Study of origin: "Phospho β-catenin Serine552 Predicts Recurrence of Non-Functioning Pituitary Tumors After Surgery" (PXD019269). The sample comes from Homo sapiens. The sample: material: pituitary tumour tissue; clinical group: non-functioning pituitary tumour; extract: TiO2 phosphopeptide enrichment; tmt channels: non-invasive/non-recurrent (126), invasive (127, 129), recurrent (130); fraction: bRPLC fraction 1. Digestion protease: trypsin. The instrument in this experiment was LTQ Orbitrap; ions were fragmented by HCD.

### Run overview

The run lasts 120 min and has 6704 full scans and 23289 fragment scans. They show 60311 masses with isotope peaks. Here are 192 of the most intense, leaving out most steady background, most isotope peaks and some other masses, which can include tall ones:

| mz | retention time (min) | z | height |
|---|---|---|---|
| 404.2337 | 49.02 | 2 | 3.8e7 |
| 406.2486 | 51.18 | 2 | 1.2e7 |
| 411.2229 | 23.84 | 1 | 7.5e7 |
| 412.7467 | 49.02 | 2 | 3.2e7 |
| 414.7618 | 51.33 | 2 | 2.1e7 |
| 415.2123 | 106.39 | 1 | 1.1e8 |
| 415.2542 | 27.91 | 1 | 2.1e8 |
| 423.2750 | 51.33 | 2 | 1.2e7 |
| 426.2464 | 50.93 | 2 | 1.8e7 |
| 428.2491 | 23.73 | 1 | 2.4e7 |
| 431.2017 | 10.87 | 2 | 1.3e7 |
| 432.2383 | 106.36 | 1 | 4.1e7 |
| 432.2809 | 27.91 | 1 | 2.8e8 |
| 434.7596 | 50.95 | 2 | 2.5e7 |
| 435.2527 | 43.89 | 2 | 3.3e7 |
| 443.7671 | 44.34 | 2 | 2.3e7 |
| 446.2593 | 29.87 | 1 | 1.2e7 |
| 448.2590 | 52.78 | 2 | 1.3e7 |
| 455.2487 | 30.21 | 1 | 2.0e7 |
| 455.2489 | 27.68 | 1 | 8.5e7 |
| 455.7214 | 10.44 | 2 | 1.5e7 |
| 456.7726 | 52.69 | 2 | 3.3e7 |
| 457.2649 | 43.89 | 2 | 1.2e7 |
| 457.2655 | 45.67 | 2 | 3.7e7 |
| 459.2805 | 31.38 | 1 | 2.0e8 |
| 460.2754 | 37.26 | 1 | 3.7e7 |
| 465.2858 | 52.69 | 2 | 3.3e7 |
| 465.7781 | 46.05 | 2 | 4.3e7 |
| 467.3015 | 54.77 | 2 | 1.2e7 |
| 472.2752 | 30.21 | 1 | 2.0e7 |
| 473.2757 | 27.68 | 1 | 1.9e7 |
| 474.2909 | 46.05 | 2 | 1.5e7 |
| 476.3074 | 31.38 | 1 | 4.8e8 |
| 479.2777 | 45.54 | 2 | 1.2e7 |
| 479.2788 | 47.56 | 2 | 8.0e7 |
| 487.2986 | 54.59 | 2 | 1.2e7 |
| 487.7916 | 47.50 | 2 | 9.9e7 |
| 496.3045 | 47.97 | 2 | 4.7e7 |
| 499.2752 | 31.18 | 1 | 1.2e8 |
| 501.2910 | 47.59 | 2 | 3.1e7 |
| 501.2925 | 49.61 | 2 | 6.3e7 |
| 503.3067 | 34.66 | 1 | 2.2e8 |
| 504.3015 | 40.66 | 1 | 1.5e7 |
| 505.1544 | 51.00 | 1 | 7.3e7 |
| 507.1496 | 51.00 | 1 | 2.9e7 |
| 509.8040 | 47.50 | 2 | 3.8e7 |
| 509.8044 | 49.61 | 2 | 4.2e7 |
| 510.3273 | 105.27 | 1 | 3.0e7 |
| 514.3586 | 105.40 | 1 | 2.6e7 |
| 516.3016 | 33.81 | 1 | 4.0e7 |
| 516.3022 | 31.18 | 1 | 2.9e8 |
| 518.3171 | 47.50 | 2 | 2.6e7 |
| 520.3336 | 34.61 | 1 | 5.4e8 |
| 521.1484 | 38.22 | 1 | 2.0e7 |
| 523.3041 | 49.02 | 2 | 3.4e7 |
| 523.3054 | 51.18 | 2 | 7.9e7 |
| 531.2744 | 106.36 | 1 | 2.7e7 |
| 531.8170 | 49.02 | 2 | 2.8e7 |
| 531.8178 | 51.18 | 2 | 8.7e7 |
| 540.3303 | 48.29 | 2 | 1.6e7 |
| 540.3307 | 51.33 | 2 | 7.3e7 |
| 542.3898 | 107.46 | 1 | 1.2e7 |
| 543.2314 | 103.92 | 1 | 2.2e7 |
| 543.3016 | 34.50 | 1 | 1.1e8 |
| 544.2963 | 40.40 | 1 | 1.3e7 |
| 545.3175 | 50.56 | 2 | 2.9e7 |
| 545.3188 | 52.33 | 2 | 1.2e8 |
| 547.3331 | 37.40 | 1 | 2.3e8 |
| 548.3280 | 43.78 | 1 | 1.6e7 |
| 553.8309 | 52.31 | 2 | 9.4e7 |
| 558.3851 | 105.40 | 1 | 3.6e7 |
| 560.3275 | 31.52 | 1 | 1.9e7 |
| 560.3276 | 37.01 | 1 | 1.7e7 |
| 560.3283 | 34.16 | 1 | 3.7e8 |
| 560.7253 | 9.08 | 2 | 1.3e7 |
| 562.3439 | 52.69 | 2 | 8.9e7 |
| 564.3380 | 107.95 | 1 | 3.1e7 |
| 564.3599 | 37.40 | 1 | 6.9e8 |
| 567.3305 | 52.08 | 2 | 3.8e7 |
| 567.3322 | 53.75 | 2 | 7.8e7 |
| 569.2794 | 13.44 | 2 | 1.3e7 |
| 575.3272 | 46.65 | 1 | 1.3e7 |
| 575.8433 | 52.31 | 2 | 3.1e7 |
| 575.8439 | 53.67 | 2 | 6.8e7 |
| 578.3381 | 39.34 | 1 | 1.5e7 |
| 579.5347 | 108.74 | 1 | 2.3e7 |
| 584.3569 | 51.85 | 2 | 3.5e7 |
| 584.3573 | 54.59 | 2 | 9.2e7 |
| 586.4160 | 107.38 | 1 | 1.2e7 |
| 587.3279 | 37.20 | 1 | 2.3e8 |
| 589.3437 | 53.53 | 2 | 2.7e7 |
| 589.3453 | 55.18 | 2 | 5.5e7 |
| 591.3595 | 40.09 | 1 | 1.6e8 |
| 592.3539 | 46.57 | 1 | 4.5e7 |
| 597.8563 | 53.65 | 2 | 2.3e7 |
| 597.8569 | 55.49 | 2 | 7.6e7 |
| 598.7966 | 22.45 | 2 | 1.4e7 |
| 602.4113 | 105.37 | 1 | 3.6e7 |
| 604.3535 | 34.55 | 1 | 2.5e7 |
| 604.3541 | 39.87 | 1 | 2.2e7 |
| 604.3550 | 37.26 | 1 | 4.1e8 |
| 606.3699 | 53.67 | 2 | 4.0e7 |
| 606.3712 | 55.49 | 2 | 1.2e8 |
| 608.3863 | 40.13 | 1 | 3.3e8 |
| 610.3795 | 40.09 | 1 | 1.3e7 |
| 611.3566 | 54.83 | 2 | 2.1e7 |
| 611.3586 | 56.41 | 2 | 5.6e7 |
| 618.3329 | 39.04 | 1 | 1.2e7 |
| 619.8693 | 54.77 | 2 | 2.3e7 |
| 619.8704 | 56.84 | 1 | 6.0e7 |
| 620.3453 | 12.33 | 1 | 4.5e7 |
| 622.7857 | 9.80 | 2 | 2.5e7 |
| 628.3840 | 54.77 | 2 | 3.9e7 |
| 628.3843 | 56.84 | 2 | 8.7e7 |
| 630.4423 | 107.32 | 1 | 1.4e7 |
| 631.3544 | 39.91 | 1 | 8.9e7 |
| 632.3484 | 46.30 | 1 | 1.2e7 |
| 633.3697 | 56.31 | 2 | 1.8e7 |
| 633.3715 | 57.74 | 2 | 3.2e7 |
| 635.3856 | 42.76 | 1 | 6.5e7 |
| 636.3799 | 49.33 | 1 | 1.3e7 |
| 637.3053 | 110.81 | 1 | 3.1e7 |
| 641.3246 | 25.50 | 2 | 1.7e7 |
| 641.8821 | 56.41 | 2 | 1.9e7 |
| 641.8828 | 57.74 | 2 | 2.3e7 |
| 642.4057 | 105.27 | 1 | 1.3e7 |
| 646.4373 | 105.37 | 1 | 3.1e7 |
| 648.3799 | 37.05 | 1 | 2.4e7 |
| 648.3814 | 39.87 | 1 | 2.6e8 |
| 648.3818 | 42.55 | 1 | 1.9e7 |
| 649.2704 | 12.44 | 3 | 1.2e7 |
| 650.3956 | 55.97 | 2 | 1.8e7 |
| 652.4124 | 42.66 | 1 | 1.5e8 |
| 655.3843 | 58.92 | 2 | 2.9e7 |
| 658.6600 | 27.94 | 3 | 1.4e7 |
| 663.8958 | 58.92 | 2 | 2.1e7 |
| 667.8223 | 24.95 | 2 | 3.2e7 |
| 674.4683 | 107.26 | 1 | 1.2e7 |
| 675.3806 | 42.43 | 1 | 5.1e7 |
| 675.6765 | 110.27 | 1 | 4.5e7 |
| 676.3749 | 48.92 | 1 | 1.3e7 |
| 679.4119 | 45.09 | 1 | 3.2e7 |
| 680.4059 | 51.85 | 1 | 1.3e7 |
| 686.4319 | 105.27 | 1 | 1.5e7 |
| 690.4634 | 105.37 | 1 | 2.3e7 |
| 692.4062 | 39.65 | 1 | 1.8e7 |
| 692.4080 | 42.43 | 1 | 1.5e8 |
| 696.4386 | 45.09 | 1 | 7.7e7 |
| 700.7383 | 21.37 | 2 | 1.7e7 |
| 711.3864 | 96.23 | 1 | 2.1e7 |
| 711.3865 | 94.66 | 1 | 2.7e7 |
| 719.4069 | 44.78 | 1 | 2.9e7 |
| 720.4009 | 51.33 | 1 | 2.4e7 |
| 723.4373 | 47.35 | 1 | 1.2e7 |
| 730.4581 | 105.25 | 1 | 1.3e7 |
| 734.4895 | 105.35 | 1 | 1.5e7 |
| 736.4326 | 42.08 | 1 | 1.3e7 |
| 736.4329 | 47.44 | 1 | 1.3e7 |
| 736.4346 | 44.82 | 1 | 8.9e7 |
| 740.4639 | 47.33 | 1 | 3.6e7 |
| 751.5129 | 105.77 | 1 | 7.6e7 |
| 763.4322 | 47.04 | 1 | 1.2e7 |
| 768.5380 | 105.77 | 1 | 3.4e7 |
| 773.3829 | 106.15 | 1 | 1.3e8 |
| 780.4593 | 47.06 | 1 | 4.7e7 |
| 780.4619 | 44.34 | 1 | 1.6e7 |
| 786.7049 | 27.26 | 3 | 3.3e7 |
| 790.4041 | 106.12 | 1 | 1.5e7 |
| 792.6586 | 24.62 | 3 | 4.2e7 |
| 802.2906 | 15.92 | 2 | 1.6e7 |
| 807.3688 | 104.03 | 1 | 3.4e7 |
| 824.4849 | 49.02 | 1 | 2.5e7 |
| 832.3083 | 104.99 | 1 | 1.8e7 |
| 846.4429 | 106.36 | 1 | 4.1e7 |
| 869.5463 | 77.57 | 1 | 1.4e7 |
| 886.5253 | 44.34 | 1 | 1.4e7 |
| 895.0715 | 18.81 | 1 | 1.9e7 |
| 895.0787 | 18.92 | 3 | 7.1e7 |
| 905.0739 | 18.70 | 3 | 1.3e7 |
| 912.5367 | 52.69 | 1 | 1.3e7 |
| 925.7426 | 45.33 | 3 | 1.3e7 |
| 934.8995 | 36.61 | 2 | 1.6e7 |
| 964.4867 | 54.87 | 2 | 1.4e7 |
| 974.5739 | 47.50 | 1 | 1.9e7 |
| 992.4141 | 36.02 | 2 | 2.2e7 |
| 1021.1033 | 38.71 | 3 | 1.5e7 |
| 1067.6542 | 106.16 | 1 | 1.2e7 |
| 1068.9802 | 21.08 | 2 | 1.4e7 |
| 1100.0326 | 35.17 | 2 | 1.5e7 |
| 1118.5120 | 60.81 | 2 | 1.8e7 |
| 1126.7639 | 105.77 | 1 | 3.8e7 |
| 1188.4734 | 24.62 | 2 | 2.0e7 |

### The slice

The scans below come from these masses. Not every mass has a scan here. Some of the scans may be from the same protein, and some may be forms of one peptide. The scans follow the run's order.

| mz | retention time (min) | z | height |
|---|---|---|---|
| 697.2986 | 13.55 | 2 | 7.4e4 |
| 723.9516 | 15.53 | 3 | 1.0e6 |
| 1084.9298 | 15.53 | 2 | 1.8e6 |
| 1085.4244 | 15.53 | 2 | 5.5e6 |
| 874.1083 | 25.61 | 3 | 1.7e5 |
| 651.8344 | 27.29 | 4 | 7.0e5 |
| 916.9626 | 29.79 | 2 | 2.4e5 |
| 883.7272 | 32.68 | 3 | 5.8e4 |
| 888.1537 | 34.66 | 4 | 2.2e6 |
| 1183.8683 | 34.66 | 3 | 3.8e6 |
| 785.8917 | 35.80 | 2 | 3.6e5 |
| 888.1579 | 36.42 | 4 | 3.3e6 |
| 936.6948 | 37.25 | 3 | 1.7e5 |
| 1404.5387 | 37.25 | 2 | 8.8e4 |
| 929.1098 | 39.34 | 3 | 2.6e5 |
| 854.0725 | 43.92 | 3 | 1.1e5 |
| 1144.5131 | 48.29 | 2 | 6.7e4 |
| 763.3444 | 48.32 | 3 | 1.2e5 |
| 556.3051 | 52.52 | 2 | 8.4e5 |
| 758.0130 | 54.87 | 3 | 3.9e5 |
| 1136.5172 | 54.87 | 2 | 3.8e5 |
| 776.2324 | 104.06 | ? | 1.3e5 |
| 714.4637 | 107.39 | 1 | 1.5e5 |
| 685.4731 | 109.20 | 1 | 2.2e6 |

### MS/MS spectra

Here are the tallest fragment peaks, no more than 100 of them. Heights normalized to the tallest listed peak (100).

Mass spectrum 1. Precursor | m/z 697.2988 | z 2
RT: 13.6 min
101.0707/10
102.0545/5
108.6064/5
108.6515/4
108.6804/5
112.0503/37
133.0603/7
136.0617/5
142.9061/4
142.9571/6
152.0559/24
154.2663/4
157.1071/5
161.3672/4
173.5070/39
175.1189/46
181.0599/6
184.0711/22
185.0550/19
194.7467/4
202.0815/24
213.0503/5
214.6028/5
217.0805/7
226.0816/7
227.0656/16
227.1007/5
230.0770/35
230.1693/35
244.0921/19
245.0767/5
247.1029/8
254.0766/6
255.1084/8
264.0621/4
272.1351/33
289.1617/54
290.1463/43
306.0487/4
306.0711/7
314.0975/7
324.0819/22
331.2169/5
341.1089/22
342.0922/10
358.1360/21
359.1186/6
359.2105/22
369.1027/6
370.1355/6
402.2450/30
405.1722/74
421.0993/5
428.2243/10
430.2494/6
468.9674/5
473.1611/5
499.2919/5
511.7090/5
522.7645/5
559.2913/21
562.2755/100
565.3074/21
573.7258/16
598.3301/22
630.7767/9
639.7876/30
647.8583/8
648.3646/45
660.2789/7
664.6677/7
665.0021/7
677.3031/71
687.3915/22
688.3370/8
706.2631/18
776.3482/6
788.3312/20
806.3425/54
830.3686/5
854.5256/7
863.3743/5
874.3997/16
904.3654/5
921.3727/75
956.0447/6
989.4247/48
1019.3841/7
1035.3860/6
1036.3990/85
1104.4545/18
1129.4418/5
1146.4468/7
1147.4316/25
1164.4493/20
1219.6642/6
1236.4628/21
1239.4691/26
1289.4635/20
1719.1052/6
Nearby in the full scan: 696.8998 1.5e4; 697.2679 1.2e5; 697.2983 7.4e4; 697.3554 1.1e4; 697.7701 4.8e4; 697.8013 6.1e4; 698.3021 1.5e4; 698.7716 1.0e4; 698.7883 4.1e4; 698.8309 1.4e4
Interpretation: (tmt)-EAEEGEDDRD (0.99)
From: Heterogeneous nuclear ribonucleoproteins C1/C2 (HNRNPC, P07910) (or a close relative)
Assignments:
  102.0545 imm E
  230.1693 whole tag
  272.1351 y(2)-H2O
  290.1463 y(2)
  331.2169 a(1)
  359.2105 b(1)
  405.1722 y(3)
  430.2494 b(2)
  559.2913 b(3)
  630.7767 b(9)²⁺
  688.3370 b(4)
  706.2631 y(6)
  874.3997 b(6)
  989.4247 b(7)
  1035.3860 y(9)
  1104.4545 b(8)

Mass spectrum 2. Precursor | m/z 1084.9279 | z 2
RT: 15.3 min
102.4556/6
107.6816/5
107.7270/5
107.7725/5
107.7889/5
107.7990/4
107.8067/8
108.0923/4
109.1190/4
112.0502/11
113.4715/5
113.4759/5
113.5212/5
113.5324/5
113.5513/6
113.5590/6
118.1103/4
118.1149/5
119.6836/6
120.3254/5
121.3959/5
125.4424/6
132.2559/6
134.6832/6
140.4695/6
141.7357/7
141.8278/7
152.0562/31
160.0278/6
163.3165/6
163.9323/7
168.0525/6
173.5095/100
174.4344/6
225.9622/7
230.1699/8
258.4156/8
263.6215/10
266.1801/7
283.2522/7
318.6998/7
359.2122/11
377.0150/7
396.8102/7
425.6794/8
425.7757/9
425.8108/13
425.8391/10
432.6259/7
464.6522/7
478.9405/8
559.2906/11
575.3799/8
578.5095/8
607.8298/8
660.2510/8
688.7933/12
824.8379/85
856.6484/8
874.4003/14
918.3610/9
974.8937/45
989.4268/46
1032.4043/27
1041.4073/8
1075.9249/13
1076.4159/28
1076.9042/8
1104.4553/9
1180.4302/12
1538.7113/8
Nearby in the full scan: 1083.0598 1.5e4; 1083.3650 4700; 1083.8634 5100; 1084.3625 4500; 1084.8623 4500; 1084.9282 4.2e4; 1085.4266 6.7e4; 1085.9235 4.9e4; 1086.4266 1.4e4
Relative to scan 1, this peptide measures about 775.26 Da heavier. Shared peaks include scan 1's b(1), b(3), b(6), b(7) and b(8). Moved by the same mass: that scan's y(3) to 1180.4302 (y(11) here).
Interpretation: (tmt)-EAEEGEDDRDSANGEDDS (0.90)
From: Heterogeneous nuclear ribonucleoproteins C1/C2 (HNRNPC, P07910)
Assignments:
  230.1699 whole tag
  359.2122 b(1)
  559.2906 b(3)
  874.4003 b(6)
  974.8937 b(16)²⁺
  989.4268 b(7)
  1032.4043 b(17)²⁺
  1075.9249 precursor-H2O²⁺
  1076.4159 precursor-NH3²⁺
  1104.4553 b(8)
  1180.4302 y(11)

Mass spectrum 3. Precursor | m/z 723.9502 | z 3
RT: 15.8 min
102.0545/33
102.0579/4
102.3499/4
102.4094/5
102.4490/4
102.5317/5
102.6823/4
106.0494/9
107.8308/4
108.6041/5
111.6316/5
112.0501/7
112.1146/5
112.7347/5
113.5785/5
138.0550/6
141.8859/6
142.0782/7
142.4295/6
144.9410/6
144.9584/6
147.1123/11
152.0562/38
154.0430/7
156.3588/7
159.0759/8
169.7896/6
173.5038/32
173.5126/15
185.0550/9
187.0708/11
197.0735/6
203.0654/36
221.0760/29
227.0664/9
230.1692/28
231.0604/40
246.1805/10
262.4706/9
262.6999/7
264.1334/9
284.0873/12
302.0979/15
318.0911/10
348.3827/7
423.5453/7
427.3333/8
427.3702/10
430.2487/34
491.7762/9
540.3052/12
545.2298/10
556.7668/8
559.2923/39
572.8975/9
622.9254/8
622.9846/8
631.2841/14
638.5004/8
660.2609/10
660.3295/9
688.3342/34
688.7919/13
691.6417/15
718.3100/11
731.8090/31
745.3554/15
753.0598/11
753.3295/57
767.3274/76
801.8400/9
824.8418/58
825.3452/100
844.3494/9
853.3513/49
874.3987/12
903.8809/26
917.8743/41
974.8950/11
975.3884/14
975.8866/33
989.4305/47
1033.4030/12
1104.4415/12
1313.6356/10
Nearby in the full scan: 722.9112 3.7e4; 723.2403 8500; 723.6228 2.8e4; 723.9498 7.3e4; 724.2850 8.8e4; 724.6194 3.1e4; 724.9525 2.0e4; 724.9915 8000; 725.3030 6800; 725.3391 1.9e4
Against scan 2, the neutral mass is about 0.99 Da heavier. The peaks in common include scan 2's b(3), b(6), b(7) and b(8). Moved by the same mass, divided by the ion's charge: scan 2's b(16)²⁺ to 975.3884.
Interpretation: (tmt)-EAEEGEDDRDSAN(deam)GEDDS (0.99)
From: Heterogeneous nuclear ribonucleoproteins C1/C2 (HNRNPC, P07910)
Assignments:
  102.0545 imm E
  106.0494 y(1)
  203.0654 y(2)-H2O
  221.0760 y(2)
  230.1692 whole tag
  284.0873 internal-GED-H2O
  302.0979 internal-GED
  318.0911 y(3)-H2O
  430.2487 b(2)
  559.2923 b(3)
  688.3342 b(4)
  731.8090 b(11)²⁺
  745.3554 b(5)
  767.3274 b(12)²⁺
  824.8418 b(13)²⁺
  825.3452 b(13)²⁺ 13C
  844.3494 b(14)-H2O²⁺
  853.3513 b(14)²⁺
  874.3987 b(6)
  917.8743 b(15)²⁺
  975.3884 b(16)²⁺
  975.8866 b(16)²⁺ 13C
  989.4305 b(7)
  1104.4415 b(8)

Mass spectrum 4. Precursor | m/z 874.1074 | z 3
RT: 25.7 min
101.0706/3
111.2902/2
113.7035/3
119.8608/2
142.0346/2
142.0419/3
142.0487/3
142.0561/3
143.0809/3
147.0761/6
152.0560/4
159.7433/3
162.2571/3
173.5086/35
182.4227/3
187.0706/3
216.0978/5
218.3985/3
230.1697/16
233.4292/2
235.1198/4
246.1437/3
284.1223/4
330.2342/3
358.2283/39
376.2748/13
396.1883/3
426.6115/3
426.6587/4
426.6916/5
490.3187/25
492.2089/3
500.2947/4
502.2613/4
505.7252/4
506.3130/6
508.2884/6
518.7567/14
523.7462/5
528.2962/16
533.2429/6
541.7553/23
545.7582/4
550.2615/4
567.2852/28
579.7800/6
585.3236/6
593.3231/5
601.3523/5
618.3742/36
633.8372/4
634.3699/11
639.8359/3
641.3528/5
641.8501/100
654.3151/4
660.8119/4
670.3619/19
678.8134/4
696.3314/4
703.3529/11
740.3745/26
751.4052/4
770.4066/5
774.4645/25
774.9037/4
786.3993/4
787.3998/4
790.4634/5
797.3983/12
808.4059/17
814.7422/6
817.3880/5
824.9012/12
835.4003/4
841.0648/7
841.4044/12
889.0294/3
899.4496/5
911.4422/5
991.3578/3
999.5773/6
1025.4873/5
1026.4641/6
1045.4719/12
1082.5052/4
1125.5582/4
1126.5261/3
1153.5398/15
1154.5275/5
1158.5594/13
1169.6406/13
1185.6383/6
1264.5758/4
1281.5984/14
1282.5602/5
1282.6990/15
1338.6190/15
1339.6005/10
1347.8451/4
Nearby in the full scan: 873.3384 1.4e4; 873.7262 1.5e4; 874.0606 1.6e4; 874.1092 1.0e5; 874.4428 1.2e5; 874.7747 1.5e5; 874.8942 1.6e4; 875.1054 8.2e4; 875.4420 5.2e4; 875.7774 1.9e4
Interpretation: (tmt)-GAP(ox)GPDGNNGAQGP(ox)P(ox)GPQGVQGGK(tmt) (0.65); (tmt)-GAP(ox)GPDGNNGAQGPP(ox)GP(ox)QGVQGGK(tmt) (0.10)
From: Collagen alpha-2(I) chain (COL1A2, P08123), if the peptide is right
Assignments for the leading candidate:
  101.0706 imm Q
  230.1697 whole tag
  284.1223 internal-GP(ox)P(ox)
  330.2342 a(2)
  358.2283 b(2)
  376.2748 y(1)
  396.1883 internal-P(ox)GPQ
  490.3187 y(3)
  500.2947 y(8)²⁺
  528.2962 b(4)
  567.2852 internal-PQGVQG
  585.3236 y(10)²⁺
  601.3523 y(4)-NH3
  618.3742 y(4)
  641.8501 y(11)²⁺
  670.3619 y(12)²⁺
  740.3745 b(6)
  774.4645 y(6)
  797.3983 b(7)
  911.4422 b(8)
  999.5773 y(8)
  1025.4873 b(9)
  1082.5052 b(10)
  1153.5398 b(11)
  1158.5594 y(23)-H2O²⁺
  1169.6406 y(10)
  1264.5758 b(12)-NH3
  1281.5984 b(12)
  1282.6990 y(11)
  1338.6190 b(13)

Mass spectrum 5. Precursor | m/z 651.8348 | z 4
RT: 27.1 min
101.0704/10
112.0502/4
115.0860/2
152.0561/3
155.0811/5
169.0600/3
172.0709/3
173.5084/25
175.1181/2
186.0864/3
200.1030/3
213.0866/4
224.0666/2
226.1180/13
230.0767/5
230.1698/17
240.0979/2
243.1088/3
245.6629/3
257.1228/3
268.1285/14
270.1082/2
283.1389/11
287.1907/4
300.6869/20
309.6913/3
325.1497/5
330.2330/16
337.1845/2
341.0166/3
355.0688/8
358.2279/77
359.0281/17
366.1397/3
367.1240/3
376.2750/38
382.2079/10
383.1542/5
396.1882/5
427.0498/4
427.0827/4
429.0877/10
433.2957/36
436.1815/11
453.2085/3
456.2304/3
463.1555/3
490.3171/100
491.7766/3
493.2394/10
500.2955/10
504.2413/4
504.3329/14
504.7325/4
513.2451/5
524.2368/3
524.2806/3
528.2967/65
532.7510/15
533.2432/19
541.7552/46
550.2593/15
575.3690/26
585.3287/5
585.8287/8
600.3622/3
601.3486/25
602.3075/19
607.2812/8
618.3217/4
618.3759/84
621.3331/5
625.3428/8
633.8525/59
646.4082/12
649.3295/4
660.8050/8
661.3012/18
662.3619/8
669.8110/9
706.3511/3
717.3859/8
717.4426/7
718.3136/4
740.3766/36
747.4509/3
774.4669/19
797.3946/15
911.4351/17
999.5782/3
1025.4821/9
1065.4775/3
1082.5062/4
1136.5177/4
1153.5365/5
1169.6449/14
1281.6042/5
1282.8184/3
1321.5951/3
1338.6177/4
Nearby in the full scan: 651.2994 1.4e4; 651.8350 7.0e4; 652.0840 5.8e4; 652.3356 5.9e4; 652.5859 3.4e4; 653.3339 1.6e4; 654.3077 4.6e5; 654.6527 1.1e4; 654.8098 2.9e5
Interpretation: (tmt)-GAP(ox)GPDGNNGAQGPP(ox)GPQGVQGGK(tmt) (0.75)
From: Collagen alpha-2(I) chain (COL1A2, P08123), if the peptide is right
Assignments:
  101.0704 imm Q
  155.0811 internal-GP
  172.0709 internal-GN
  186.0864 internal-QG
  200.1030 internal-AQ
  213.0866 internal-PD
  226.1180 internal-PQ
  230.1698 whole tag
  243.1088 internal-NGA
  245.6629 y(3)²⁺
  257.1228 internal-GAQ
  268.1285 internal-P(ox)GP
  270.1082 internal-GPD
  283.1389 internal-QGP
  287.1907 b(1)
  309.6913 y(4)²⁺
  325.1497 internal-GPP(ox)G
  330.2330 a(2)
  358.2279 b(2)
  376.2750 y(1)
  382.2079 internal-PQGV
  383.1542 internal-P(ox)GPD
  396.1882 internal-QGPP(ox)
  433.2957 y(2)
  453.2085 internal-P(ox)GPQG
  490.3171 y(3)
  491.7766 y(8)-NH3²⁺
  493.2394 internal-PP(ox)GPQ
  500.2955 y(8)²⁺
  528.2967 b(4)
  550.2593 internal-PP(ox)GPQG
  585.3287 y(10)²⁺
  600.3622 y(4)-H2O
  601.3486 y(4)-NH3
  618.3759 y(4)
  625.3428 b(5)
  633.8525 y(11)²⁺
  662.3619 y(12)²⁺
  717.4426 y(5)
  740.3766 b(6)
  774.4669 y(6)
  797.3946 b(7)
  911.4351 b(8)
  999.5782 y(8)
  1025.4821 b(9)
  1065.4775 b(10)-NH3
  1082.5062 b(10)
  1136.5177 b(11)-NH3
  1153.5365 b(11)
  1169.6449 y(10)
  1281.6042 b(12)
  1321.5951 b(13)-NH3
  1338.6177 b(13)

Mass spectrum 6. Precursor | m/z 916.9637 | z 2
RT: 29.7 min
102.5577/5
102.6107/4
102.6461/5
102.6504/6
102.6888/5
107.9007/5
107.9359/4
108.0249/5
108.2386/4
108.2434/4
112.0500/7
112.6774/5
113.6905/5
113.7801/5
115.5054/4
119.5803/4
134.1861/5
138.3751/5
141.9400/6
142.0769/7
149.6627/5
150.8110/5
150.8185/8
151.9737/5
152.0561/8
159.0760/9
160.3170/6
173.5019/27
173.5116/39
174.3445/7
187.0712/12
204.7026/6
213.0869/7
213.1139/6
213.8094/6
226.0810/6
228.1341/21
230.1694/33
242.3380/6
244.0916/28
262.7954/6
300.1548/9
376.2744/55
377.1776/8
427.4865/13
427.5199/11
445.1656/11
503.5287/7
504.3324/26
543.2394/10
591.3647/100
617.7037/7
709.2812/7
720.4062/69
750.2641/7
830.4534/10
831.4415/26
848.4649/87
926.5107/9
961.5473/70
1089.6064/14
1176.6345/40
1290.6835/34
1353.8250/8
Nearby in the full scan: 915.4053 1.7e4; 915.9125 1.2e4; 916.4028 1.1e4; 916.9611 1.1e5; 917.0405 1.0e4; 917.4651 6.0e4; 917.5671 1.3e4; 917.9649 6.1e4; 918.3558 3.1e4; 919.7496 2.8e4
Interpretation: DALNENSQLQESQK(tmt) (0.99)
From: Melanoma inhibitory activity protein 2 (MIA2, Q96PC5)
Assignments:
  159.0760 a(2)
  187.0712 b(2)
  226.0810 internal-NE-H2O
  228.1341 internal-LN
  230.1694 whole tag
  244.0916 internal-NE
  300.1548 b(3)
  376.2744 y(1)
  445.1656 internal-NENS
  504.3324 y(2)
  543.2394 b(5)
  591.3647 y(3)
  720.4062 y(4)
  830.4534 y(5)-H2O
  831.4415 y(5)-NH3
  848.4649 y(5)
  961.5473 y(6)
  1089.6064 y(7)
  1176.6345 y(8)
  1290.6835 y(9)

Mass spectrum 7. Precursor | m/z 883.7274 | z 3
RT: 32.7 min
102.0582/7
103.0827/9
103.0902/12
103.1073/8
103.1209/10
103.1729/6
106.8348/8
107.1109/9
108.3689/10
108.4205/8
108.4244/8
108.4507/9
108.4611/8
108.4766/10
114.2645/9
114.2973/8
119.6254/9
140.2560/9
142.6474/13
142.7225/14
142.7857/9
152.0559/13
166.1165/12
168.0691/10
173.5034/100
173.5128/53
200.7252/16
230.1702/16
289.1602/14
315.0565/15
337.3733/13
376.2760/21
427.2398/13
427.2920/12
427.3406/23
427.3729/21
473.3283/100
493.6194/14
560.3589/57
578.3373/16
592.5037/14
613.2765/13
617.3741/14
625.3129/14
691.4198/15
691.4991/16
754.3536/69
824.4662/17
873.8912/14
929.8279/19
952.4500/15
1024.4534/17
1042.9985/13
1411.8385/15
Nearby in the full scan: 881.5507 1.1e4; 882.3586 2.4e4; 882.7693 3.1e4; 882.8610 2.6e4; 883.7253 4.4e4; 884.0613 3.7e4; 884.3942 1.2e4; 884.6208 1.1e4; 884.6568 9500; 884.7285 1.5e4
Interpretation: (tmt)-EHEEPTTS(ph)EM(ox)AEETYSPK(tmt) (0.60); (tmt)-EHEEPTT(ph)SEM(ox)AEETYSPK(tmt) (0.25)
From: Insulin-like growth factor-binding protein 5 (IGFBP5, P24593)
Assignments for the leading candidate:
  230.1702 whole tag
  376.2760 y(1)
  473.3283 y(2)
  560.3589 y(3)
  625.3129 b(3)
  754.3536 b(4)
  824.4662 y(5)
  952.4500 b(6)

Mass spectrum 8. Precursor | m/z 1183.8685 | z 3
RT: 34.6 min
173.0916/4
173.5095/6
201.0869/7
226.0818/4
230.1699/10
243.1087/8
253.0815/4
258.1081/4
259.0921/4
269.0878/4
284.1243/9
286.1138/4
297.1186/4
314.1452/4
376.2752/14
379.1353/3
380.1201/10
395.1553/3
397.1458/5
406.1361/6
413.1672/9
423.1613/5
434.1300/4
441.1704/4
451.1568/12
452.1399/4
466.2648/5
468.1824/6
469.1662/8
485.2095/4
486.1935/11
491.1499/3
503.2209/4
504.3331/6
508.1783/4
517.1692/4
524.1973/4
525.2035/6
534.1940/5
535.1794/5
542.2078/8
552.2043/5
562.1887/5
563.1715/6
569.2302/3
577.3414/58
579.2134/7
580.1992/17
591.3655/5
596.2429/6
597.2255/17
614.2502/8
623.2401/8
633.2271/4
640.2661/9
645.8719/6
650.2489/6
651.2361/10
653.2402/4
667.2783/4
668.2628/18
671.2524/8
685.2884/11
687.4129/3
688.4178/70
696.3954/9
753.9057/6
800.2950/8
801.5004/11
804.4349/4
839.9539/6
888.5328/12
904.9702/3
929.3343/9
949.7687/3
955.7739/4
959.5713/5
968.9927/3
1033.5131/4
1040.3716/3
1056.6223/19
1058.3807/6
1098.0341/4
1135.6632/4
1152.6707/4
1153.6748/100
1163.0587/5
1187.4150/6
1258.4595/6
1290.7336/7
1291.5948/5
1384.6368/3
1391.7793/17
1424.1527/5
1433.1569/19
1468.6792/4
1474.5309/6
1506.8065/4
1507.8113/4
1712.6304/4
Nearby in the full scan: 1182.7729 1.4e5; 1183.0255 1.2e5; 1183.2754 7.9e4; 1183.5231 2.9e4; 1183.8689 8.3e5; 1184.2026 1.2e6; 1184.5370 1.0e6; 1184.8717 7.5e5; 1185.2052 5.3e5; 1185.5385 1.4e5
Interpretation: (tmt)-SSM(ox)SS(ph)C(cam)GSSGYFSSSPTLSSSPPVLC(cam)NPK(tmt) (0.10); (tmt)-SSM(ox)S(ph)SC(cam)GSSGYFSSSPTLSSSPPVLC(cam)NPK(tmt) (0.10); (tmt)-SSM(ox)SSC(cam)GS(ph)SGYFSSSPTLSSSPPVLC(cam)NPK(tmt) (0.05); (tmt)-SSM(ox)SSC(cam)GSSGYFSSS(ph)PTLSSSPPVLC(cam)NPK(tmt) (0.05)
From: DEP domain-containing mTOR-interacting protein (DEPTOR, Q8TB45), if the peptide is right
Assignments for the leading candidate:
  485.2095 internal-YFSS
  577.3414 y(8)²⁺
  959.5713 y(6)
  1056.6223 y(7)
  1153.6748 y(8)

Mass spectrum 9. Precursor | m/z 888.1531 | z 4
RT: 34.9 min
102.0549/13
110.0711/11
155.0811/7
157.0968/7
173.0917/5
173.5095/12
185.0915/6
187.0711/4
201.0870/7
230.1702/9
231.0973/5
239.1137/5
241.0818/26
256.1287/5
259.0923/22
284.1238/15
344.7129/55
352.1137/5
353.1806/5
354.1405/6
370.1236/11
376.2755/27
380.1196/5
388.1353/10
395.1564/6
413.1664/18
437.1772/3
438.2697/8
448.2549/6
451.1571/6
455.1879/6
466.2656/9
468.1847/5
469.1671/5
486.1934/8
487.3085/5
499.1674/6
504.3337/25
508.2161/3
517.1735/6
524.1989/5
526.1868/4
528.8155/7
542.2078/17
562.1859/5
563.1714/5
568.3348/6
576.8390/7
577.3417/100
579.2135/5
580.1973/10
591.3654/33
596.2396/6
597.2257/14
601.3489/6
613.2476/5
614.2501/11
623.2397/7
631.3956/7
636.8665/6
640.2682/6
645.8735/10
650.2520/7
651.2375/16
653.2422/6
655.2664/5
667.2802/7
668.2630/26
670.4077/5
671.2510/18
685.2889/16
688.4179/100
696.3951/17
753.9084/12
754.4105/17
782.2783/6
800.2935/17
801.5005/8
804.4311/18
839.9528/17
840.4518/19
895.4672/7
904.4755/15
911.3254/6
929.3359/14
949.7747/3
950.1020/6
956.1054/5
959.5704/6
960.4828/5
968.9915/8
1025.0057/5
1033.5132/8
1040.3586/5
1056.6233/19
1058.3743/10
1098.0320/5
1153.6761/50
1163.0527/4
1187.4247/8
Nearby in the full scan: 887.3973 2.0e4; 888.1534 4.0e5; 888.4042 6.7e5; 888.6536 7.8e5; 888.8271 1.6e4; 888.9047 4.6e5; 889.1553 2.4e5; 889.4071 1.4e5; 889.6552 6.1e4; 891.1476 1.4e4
Interpretation: (tmt)-SSM(ox)SS(ph)C(cam)GSSGYFSSSPTLSSSPPVLC(cam)NPK(tmt) (0.10); (tmt)-SSM(ox)S(ph)SC(cam)GSSGYFSSSPTLSSSPPVLC(cam)NPK(tmt) (0.10); (tmt)-SSM(ox)SSC(cam)GSSGY(ph)FSSSPTLSSSPPVLC(cam)NPK(tmt) (0.10); (tmt)-SS(ph)M(ox)SSC(cam)GSSGYFSSSPTLSSSPPVLC(cam)NPK(tmt) (0.10)
From: DEP domain-containing mTOR-interacting protein (DEPTOR, Q8TB45), if the peptide is right
Assignments for the leading candidate:
  528.8155 y(7)²⁺
  577.3417 y(8)²⁺
  959.5704 y(6)
  1056.6233 y(7)
  1153.6761 y(8)

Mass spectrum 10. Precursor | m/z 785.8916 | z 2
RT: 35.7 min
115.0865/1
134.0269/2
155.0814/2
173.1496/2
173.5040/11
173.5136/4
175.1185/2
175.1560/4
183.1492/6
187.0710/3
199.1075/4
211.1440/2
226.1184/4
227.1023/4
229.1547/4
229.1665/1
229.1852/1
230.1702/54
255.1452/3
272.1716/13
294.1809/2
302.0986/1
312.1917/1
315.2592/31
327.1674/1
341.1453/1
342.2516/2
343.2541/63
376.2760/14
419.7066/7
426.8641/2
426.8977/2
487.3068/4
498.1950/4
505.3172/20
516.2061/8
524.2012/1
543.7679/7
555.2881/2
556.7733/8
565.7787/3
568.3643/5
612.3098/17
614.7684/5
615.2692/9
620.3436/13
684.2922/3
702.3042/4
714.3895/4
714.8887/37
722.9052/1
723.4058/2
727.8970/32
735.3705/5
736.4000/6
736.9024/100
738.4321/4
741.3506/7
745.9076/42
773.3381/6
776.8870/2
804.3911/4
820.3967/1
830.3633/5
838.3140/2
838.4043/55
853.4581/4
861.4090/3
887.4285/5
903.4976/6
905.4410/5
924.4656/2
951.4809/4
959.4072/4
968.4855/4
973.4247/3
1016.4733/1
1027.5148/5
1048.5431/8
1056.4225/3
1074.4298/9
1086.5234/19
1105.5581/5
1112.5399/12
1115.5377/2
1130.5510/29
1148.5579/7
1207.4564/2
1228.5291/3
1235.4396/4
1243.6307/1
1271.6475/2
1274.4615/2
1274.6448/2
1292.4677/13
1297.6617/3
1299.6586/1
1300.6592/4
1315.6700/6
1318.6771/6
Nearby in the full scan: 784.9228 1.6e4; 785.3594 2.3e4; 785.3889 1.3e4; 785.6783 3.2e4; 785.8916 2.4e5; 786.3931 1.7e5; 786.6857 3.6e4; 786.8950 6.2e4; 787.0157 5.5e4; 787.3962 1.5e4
Interpretation: (tmt)-LPQTS(ph)DDEK(tmt) (0.70); (tmt)-LPQT(ph)SDDEK(tmt) (0.25)
From: SRA stem-loop-interacting RNA-binding protein, mitochondrial (SLIRP, Q9GZT3)
Assignments for the leading candidate:
  230.1702 whole tag
  315.2592 a(1)
  327.1674 internal-PQT
  343.2541 b(1)
  376.2760 y(1)
  487.3068 y(2)-H2O
  505.3172 y(2)
  565.7787 y(8)-H3PO4²⁺
  568.3643 b(3)
  614.7684 y(8)²⁺
  620.3436 y(3)
  735.3705 y(4)
  736.9024 precursor-H3PO4²⁺
  738.4321 b(5)-H3PO4
  776.8870 precursor-H2O²⁺
  804.3911 y(5)-H3PO4
  853.4581 b(6)-H3PO4
  905.4410 y(6)-H3PO4
  968.4855 b(7)-H3PO4
  1130.5510 y(8)-H3PO4
  1228.5291 y(8)

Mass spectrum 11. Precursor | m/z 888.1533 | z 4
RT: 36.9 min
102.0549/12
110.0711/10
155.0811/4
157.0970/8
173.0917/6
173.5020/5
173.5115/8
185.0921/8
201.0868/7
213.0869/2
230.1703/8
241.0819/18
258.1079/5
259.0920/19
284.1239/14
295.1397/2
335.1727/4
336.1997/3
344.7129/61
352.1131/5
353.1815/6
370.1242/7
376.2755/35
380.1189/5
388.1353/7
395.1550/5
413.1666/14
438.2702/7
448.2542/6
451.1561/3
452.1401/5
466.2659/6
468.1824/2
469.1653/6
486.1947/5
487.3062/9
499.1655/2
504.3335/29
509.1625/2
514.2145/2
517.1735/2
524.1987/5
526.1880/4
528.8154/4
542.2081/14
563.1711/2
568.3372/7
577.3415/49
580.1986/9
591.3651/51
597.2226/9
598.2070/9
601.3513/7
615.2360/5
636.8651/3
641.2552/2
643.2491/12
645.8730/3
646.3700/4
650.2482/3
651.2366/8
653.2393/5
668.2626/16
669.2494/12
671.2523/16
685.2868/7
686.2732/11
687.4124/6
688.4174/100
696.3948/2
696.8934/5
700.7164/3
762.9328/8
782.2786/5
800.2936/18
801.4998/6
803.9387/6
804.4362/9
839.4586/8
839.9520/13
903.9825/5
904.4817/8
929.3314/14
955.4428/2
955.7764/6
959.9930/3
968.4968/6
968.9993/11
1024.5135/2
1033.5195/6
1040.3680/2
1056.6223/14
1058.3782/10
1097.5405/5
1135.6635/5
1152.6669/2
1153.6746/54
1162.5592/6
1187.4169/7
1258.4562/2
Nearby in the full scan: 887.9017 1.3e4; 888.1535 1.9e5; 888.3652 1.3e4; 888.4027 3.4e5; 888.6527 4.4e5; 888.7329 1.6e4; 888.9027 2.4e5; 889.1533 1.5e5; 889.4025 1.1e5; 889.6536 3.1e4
Interpretation: (tmt)-SSM(ox)SS(ph)C(cam)GSSGYFSSSPTLSSSPPVLC(cam)NPK(tmt) (0.15); (tmt)-SSM(ox)S(ph)SC(cam)GSSGYFSSSPTLSSSPPVLC(cam)NPK(tmt) (0.10); (tmt)-SSM(ox)SSC(cam)GSSGY(ph)FSSSPTLSSSPPVLC(cam)NPK(tmt) (0.10); (tmt)-SS(ph)M(ox)SSC(cam)GSSGYFSSSPTLSSSPPVLC(cam)NPK(tmt) (0.10)
From: DEP domain-containing mTOR-interacting protein (DEPTOR, Q8TB45), if the peptide is right
Assignments for the leading candidate:
  528.8154 y(7)²⁺
  577.3415 y(8)²⁺
  1056.6223 y(7)
  1153.6746 y(8)

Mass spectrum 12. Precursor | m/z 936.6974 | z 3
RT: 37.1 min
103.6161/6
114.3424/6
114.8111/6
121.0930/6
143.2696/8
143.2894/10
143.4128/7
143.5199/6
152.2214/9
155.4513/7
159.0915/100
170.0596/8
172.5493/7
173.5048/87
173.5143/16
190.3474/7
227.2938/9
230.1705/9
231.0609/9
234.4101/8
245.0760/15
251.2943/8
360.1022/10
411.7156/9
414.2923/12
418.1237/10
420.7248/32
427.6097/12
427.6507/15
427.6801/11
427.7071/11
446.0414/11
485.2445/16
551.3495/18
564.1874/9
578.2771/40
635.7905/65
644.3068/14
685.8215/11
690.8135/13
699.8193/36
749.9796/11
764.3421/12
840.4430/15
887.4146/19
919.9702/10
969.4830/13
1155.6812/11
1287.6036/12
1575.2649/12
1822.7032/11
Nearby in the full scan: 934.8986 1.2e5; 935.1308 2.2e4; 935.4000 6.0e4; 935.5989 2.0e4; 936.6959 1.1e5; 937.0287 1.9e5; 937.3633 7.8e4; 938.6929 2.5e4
Interpretation: (tmt)-AIHSSDEGEDQAGDEDEDDEWDD (0.90)
From: Actin nucleation-promoting factor WAS (WAS, P42768)
Assignments:
  159.0915 imm W
  230.1705 whole tag
  231.0609 y(2)-H2O
  245.0760 internal-DE
  360.1022 internal-DED
  411.7156 b(6)-H2O²⁺
  414.2923 b(2)
  420.7248 b(6)²⁺
  485.2445 b(7)²⁺
  551.3495 b(3)
  564.1874 y(4)
  578.2771 b(9)²⁺
  635.7905 b(10)²⁺
  690.8135 b(11)-H2O²⁺
  699.8193 b(11)²⁺
  840.4430 b(6)
  969.4830 b(7)

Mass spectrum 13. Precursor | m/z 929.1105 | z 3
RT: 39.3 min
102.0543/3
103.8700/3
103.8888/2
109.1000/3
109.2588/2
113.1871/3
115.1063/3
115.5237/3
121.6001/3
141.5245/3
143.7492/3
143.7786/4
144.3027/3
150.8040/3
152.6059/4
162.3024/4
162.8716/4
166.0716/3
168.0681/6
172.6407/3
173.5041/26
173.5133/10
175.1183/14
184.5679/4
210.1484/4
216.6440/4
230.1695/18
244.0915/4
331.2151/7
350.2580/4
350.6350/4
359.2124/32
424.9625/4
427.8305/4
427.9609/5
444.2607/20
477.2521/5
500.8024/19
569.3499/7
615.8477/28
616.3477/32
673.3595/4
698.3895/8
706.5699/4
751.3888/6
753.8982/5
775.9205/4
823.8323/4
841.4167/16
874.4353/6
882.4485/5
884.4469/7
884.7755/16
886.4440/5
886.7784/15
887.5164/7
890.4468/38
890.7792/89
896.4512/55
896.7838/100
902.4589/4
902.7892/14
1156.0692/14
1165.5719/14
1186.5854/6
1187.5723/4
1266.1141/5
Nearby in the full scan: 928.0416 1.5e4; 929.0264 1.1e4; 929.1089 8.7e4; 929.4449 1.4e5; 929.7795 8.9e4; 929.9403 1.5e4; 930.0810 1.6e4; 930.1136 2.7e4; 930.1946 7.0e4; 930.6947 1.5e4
Interpretation: (tmt)-EPLENSASESS(ph)DTELPEK(tmt)ER (0.60); (tmt)-EPLENSASES(ph)SDTELPEK(tmt)ER (0.35)
From: Pituitary homeobox 1 (PITX1, P78337)
Assignments for the leading candidate:
  102.0543 imm E
  175.1183 y(1)
  230.1695 whole tag
  331.2151 y(3)²⁺
  359.2124 b(1)
  444.2607 y(5)²⁺
  500.8024 y(6)²⁺
  569.3499 b(3)
  615.8477 y(8)²⁺
  616.3477 internal-EK(tmt)E
  673.3595 y(9)²⁺
  698.3895 b(4)
  751.3888 y(11)-H3PO4²⁺
  882.4485 b(6)-NH3
  887.5164 y(5)
  896.4512 precursor-H3PO4³⁺
  896.7838 precursor-H3PO4³⁺ 13C
  1186.5854 b(9)

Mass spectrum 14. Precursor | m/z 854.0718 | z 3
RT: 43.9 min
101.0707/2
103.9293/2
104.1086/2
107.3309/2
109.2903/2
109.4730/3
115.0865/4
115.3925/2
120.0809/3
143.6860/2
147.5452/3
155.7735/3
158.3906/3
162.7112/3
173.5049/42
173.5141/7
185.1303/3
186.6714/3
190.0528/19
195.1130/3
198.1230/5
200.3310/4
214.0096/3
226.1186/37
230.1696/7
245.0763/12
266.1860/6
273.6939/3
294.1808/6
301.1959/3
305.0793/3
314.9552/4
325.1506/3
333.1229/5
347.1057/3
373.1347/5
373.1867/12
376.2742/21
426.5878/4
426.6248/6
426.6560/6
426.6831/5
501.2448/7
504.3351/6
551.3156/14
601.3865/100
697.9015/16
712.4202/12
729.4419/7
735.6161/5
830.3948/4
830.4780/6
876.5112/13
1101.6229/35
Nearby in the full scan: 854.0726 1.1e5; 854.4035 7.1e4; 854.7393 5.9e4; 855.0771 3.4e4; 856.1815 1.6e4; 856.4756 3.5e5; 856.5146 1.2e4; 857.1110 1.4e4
Interpretation: (ac)-M(ox)DEQSQGM(ox)QGPPVPQFQPQK(tmt) (0.90)
From: Serine/threonine-protein kinase Nek7 (NEK7, Q8TDX7)
Assignments:
  101.0707 imm Q
  120.0809 imm F
  190.0528 b(1)
  195.1130 internal-PP
  198.1230 internal-PQ-CO
  226.1186 internal-PQ
  230.1696 whole tag
  245.0763 internal-DE
  294.1808 internal-PPV
  301.1959 y(3)²⁺
  305.0793 b(2)
  333.1229 internal-QGM(ox)
  373.1347 internal-DEQ
  373.1867 internal-PQF
  376.2742 y(1)
  501.2448 internal-PQFQ
  504.3351 y(2)
  551.3156 y(7)²⁺
  601.3865 y(3)
  697.9015 y(10)²⁺
  712.4202 y(4)-NH3
  729.4419 y(4)
  876.5112 y(5)
  1101.6229 y(7)

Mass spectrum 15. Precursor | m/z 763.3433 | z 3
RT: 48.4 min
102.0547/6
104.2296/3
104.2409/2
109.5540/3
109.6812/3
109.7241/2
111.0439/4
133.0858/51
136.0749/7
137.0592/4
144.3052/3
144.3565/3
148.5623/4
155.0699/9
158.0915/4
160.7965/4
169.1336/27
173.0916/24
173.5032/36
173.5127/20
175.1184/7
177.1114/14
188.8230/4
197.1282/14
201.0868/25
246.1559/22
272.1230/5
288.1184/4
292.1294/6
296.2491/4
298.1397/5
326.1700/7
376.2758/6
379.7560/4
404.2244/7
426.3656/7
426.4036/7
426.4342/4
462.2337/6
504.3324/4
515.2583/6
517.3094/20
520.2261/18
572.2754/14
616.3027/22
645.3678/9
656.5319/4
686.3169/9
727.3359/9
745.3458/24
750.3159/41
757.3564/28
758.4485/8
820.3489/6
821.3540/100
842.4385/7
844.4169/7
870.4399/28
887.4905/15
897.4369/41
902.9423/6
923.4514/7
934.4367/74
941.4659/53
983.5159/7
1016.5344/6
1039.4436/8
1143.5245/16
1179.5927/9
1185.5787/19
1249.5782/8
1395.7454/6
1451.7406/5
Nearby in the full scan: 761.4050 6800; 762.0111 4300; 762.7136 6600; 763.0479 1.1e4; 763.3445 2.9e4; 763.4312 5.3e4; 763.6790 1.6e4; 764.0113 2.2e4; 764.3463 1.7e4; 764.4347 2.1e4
Interpretation: (tmt)-M(ox)EEDALLSDPVETS(ph)AEAR (0.95); (tmt)-M(ox)EEDALLSDPVET(ph)SAEAR (0.05)
From: Rho GTPase-activating protein 36 (ARHGAP36, Q6ZRI8)
Assignments for the leading candidate:
  102.0547 imm E
  158.0915 y(1)-NH3
  169.1336 internal-PV-CO
  173.0916 internal-AE-CO
  175.1184 y(1)
  197.1282 internal-PV
  201.0868 internal-AE
  246.1559 y(2)
  272.1230 internal-AEA
  326.1700 internal-PVE
  515.2583 y(5)-H3PO4
  520.2261 y(9)²⁺
  616.3027 y(6)-H3PO4
  686.3169 b(4)-CH4SO
  745.3458 y(7)-H3PO4
  750.3159 b(4)
  757.3564 b(5)-CH4SO
  821.3540 b(5)
  844.4169 y(8)-H3PO4
  870.4399 b(6)-CH4SO
  934.4367 b(6)
  941.4659 y(9)-H3PO4
  983.5159 b(7)-CH4SO
  1039.4436 y(9)
  1143.5245 y(11)-H3PO4
  1185.5787 b(9)-CH4SO
  1249.5782 b(9)

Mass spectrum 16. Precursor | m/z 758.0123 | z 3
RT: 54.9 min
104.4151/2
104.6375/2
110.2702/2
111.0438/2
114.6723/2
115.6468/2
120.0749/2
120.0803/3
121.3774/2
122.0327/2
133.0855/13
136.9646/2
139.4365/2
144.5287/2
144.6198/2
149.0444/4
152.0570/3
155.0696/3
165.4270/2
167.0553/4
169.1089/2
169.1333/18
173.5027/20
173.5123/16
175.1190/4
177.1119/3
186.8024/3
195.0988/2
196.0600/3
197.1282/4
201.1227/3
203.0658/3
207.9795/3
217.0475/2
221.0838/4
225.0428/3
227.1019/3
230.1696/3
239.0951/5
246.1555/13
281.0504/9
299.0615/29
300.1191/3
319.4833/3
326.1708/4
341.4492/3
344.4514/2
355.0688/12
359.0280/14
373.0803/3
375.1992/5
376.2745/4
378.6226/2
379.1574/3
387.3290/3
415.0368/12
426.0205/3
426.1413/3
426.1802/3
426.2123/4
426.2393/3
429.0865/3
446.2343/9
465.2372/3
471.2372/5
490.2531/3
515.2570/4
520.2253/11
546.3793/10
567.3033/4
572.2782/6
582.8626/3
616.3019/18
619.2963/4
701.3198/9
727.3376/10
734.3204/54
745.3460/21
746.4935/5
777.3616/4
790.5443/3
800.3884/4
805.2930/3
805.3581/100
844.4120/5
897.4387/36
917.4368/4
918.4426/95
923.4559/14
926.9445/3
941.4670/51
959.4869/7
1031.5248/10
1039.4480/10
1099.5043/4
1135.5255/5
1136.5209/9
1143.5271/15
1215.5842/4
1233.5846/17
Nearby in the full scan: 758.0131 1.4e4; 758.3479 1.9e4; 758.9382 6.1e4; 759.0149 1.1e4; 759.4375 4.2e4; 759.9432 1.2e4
Relative to scan 15, the neutral mass is about 15.99 Da lighter. Shared peaks include that scan's y(1), y(2), y(9) and y(9)²⁺. Moved by the same mass: that scan's b(4) to 734.3204, b(5) to 805.3581, b(6) to 918.4426, b(9) to 1233.5846.
Interpretation: (tmt)-MEEDALLSDPVETS(ph)AEAR (0.95)
From: Rho GTPase-activating protein 36 (ARHGAP36, Q6ZRI8)
Assignments:
  169.1333 internal-PV-CO
  175.1190 y(1)
  197.1282 internal-PV
  201.1227 internal-LS
  203.0658 internal-SD
  230.1696 whole tag
  246.1555 y(2)
  300.1191 internal-SDP
  326.1708 internal-PVE
  375.1992 y(3)
  446.2343 y(4)
  471.2372 y(9)-H3PO4²⁺
  490.2531 b(2)
  515.2570 y(5)-H3PO4
  520.2253 y(9)²⁺
  616.3019 y(6)-H3PO4
  619.2963 b(3)
  734.3204 b(4)
  745.3460 y(7)-H3PO4
  777.3616 a(5)
  805.3581 b(5)
  844.4120 y(8)-H3PO4
  918.4426 b(6)
  941.4670 y(9)-H3PO4
  1031.5248 b(7)
  1039.4480 y(9)
  1136.5209 precursor²⁺
  1143.5271 y(11)-H3PO4
  1215.5842 b(9)-H2O
  1233.5846 b(9)

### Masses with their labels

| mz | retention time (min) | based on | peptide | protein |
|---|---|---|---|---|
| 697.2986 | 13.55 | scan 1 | (tmt)-EAEEGEDDRD | HNRNPC (or a close relative) |
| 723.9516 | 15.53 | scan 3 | (tmt)-EAEEGEDDRDSAN(deam)GEDDS | HNRNPC |
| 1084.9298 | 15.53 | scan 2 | (tmt)-EAEEGEDDRDSANGEDDS | HNRNPC |
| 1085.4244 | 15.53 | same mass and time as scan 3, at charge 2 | (tmt)-EAEEGEDDRDSAN(deam)GEDDS | HNRNPC |
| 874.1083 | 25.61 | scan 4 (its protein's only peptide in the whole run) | (tmt)-GAP(ox)GPDGNNGAQGP(ox)P(ox)GPQGVQGGK(tmt) (uncertain) | COL1A2, if the peptide is right (rests on one peptide) |
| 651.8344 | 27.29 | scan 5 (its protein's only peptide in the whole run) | (tmt)-GAP(ox)GPDGNNGAQGPP(ox)GPQGVQGGK(tmt) (uncertain) | COL1A2, if the peptide is right (rests on one peptide) |
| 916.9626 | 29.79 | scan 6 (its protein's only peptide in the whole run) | DALNENSQLQESQK(tmt) | MIA2 (rests on one peptide) |
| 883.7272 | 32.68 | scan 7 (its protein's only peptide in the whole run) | (tmt)-EHEEPTTS(ph)EM(ox)AEETYSPK(tmt) (site uncertain) | IGFBP5 (rests on one peptide) |
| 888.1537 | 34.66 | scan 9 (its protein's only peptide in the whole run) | (tmt)-SSM(ox)SS(ph)C(cam)GSSGYFSSSPTLSSSPPVLC(cam)NPK(tmt) (only a guess) | DEPTOR, if the peptide is right (rests on one peptide) |
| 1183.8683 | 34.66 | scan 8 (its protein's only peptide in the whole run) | (tmt)-SSM(ox)SS(ph)C(cam)GSSGYFSSSPTLSSSPPVLC(cam)NPK(tmt) (only a guess) | DEPTOR, if the peptide is right (rests on one peptide) |
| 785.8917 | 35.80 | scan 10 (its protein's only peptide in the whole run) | (tmt)-LPQTS(ph)DDEK(tmt) (site uncertain) | SLIRP (rests on one peptide) |
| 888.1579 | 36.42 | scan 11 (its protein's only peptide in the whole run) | (tmt)-SSM(ox)SS(ph)C(cam)GSSGYFSSSPTLSSSPPVLC(cam)NPK(tmt) (only a guess) | DEPTOR, if the peptide is right (rests on one peptide) |
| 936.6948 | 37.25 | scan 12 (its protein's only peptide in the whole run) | (tmt)-AIHSSDEGEDQAGDEDEDDEWDD | WAS (rests on one peptide) |
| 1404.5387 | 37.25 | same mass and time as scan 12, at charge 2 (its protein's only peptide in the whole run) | (tmt)-AIHSSDEGEDQAGDEDEDDEWDD | WAS (rests on one peptide) |
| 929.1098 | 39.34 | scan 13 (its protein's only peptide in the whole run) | (tmt)-EPLENSASESS(ph)DTELPEK(tmt)ER (site uncertain) | PITX1 (rests on one peptide) |
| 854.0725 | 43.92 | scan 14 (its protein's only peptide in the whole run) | (ac)-M(ox)DEQSQGM(ox)QGPPVPQFQPQK(tmt) | NEK7 (rests on one peptide) |
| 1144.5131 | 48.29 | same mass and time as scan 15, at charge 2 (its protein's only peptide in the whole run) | (tmt)-M(ox)EEDALLSDPVETS(ph)AEAR (site uncertain) | ARHGAP36 (rests on one peptide) |
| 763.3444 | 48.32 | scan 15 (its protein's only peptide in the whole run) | (tmt)-M(ox)EEDALLSDPVETS(ph)AEAR (site uncertain) | ARHGAP36 (rests on one peptide) |
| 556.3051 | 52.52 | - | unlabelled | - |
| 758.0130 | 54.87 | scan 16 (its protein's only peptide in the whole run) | (tmt)-MEEDALLSDPVETS(ph)AEAR | ARHGAP36 (rests on one peptide) |
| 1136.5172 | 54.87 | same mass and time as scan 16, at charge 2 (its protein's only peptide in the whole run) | (tmt)-MEEDALLSDPVETS(ph)AEAR | ARHGAP36 (rests on one peptide) |
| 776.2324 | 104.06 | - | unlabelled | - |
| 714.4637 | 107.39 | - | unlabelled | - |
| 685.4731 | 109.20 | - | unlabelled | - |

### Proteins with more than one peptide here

- Scans 1, 2 and 3: 2 peptides of Heterogeneous nuclear ribonucleoproteins C1/C2 (HNRNPC, P07910). These scans cover residues 289-306 of its 306 residues. 1 of the peptides could also come from a close relative.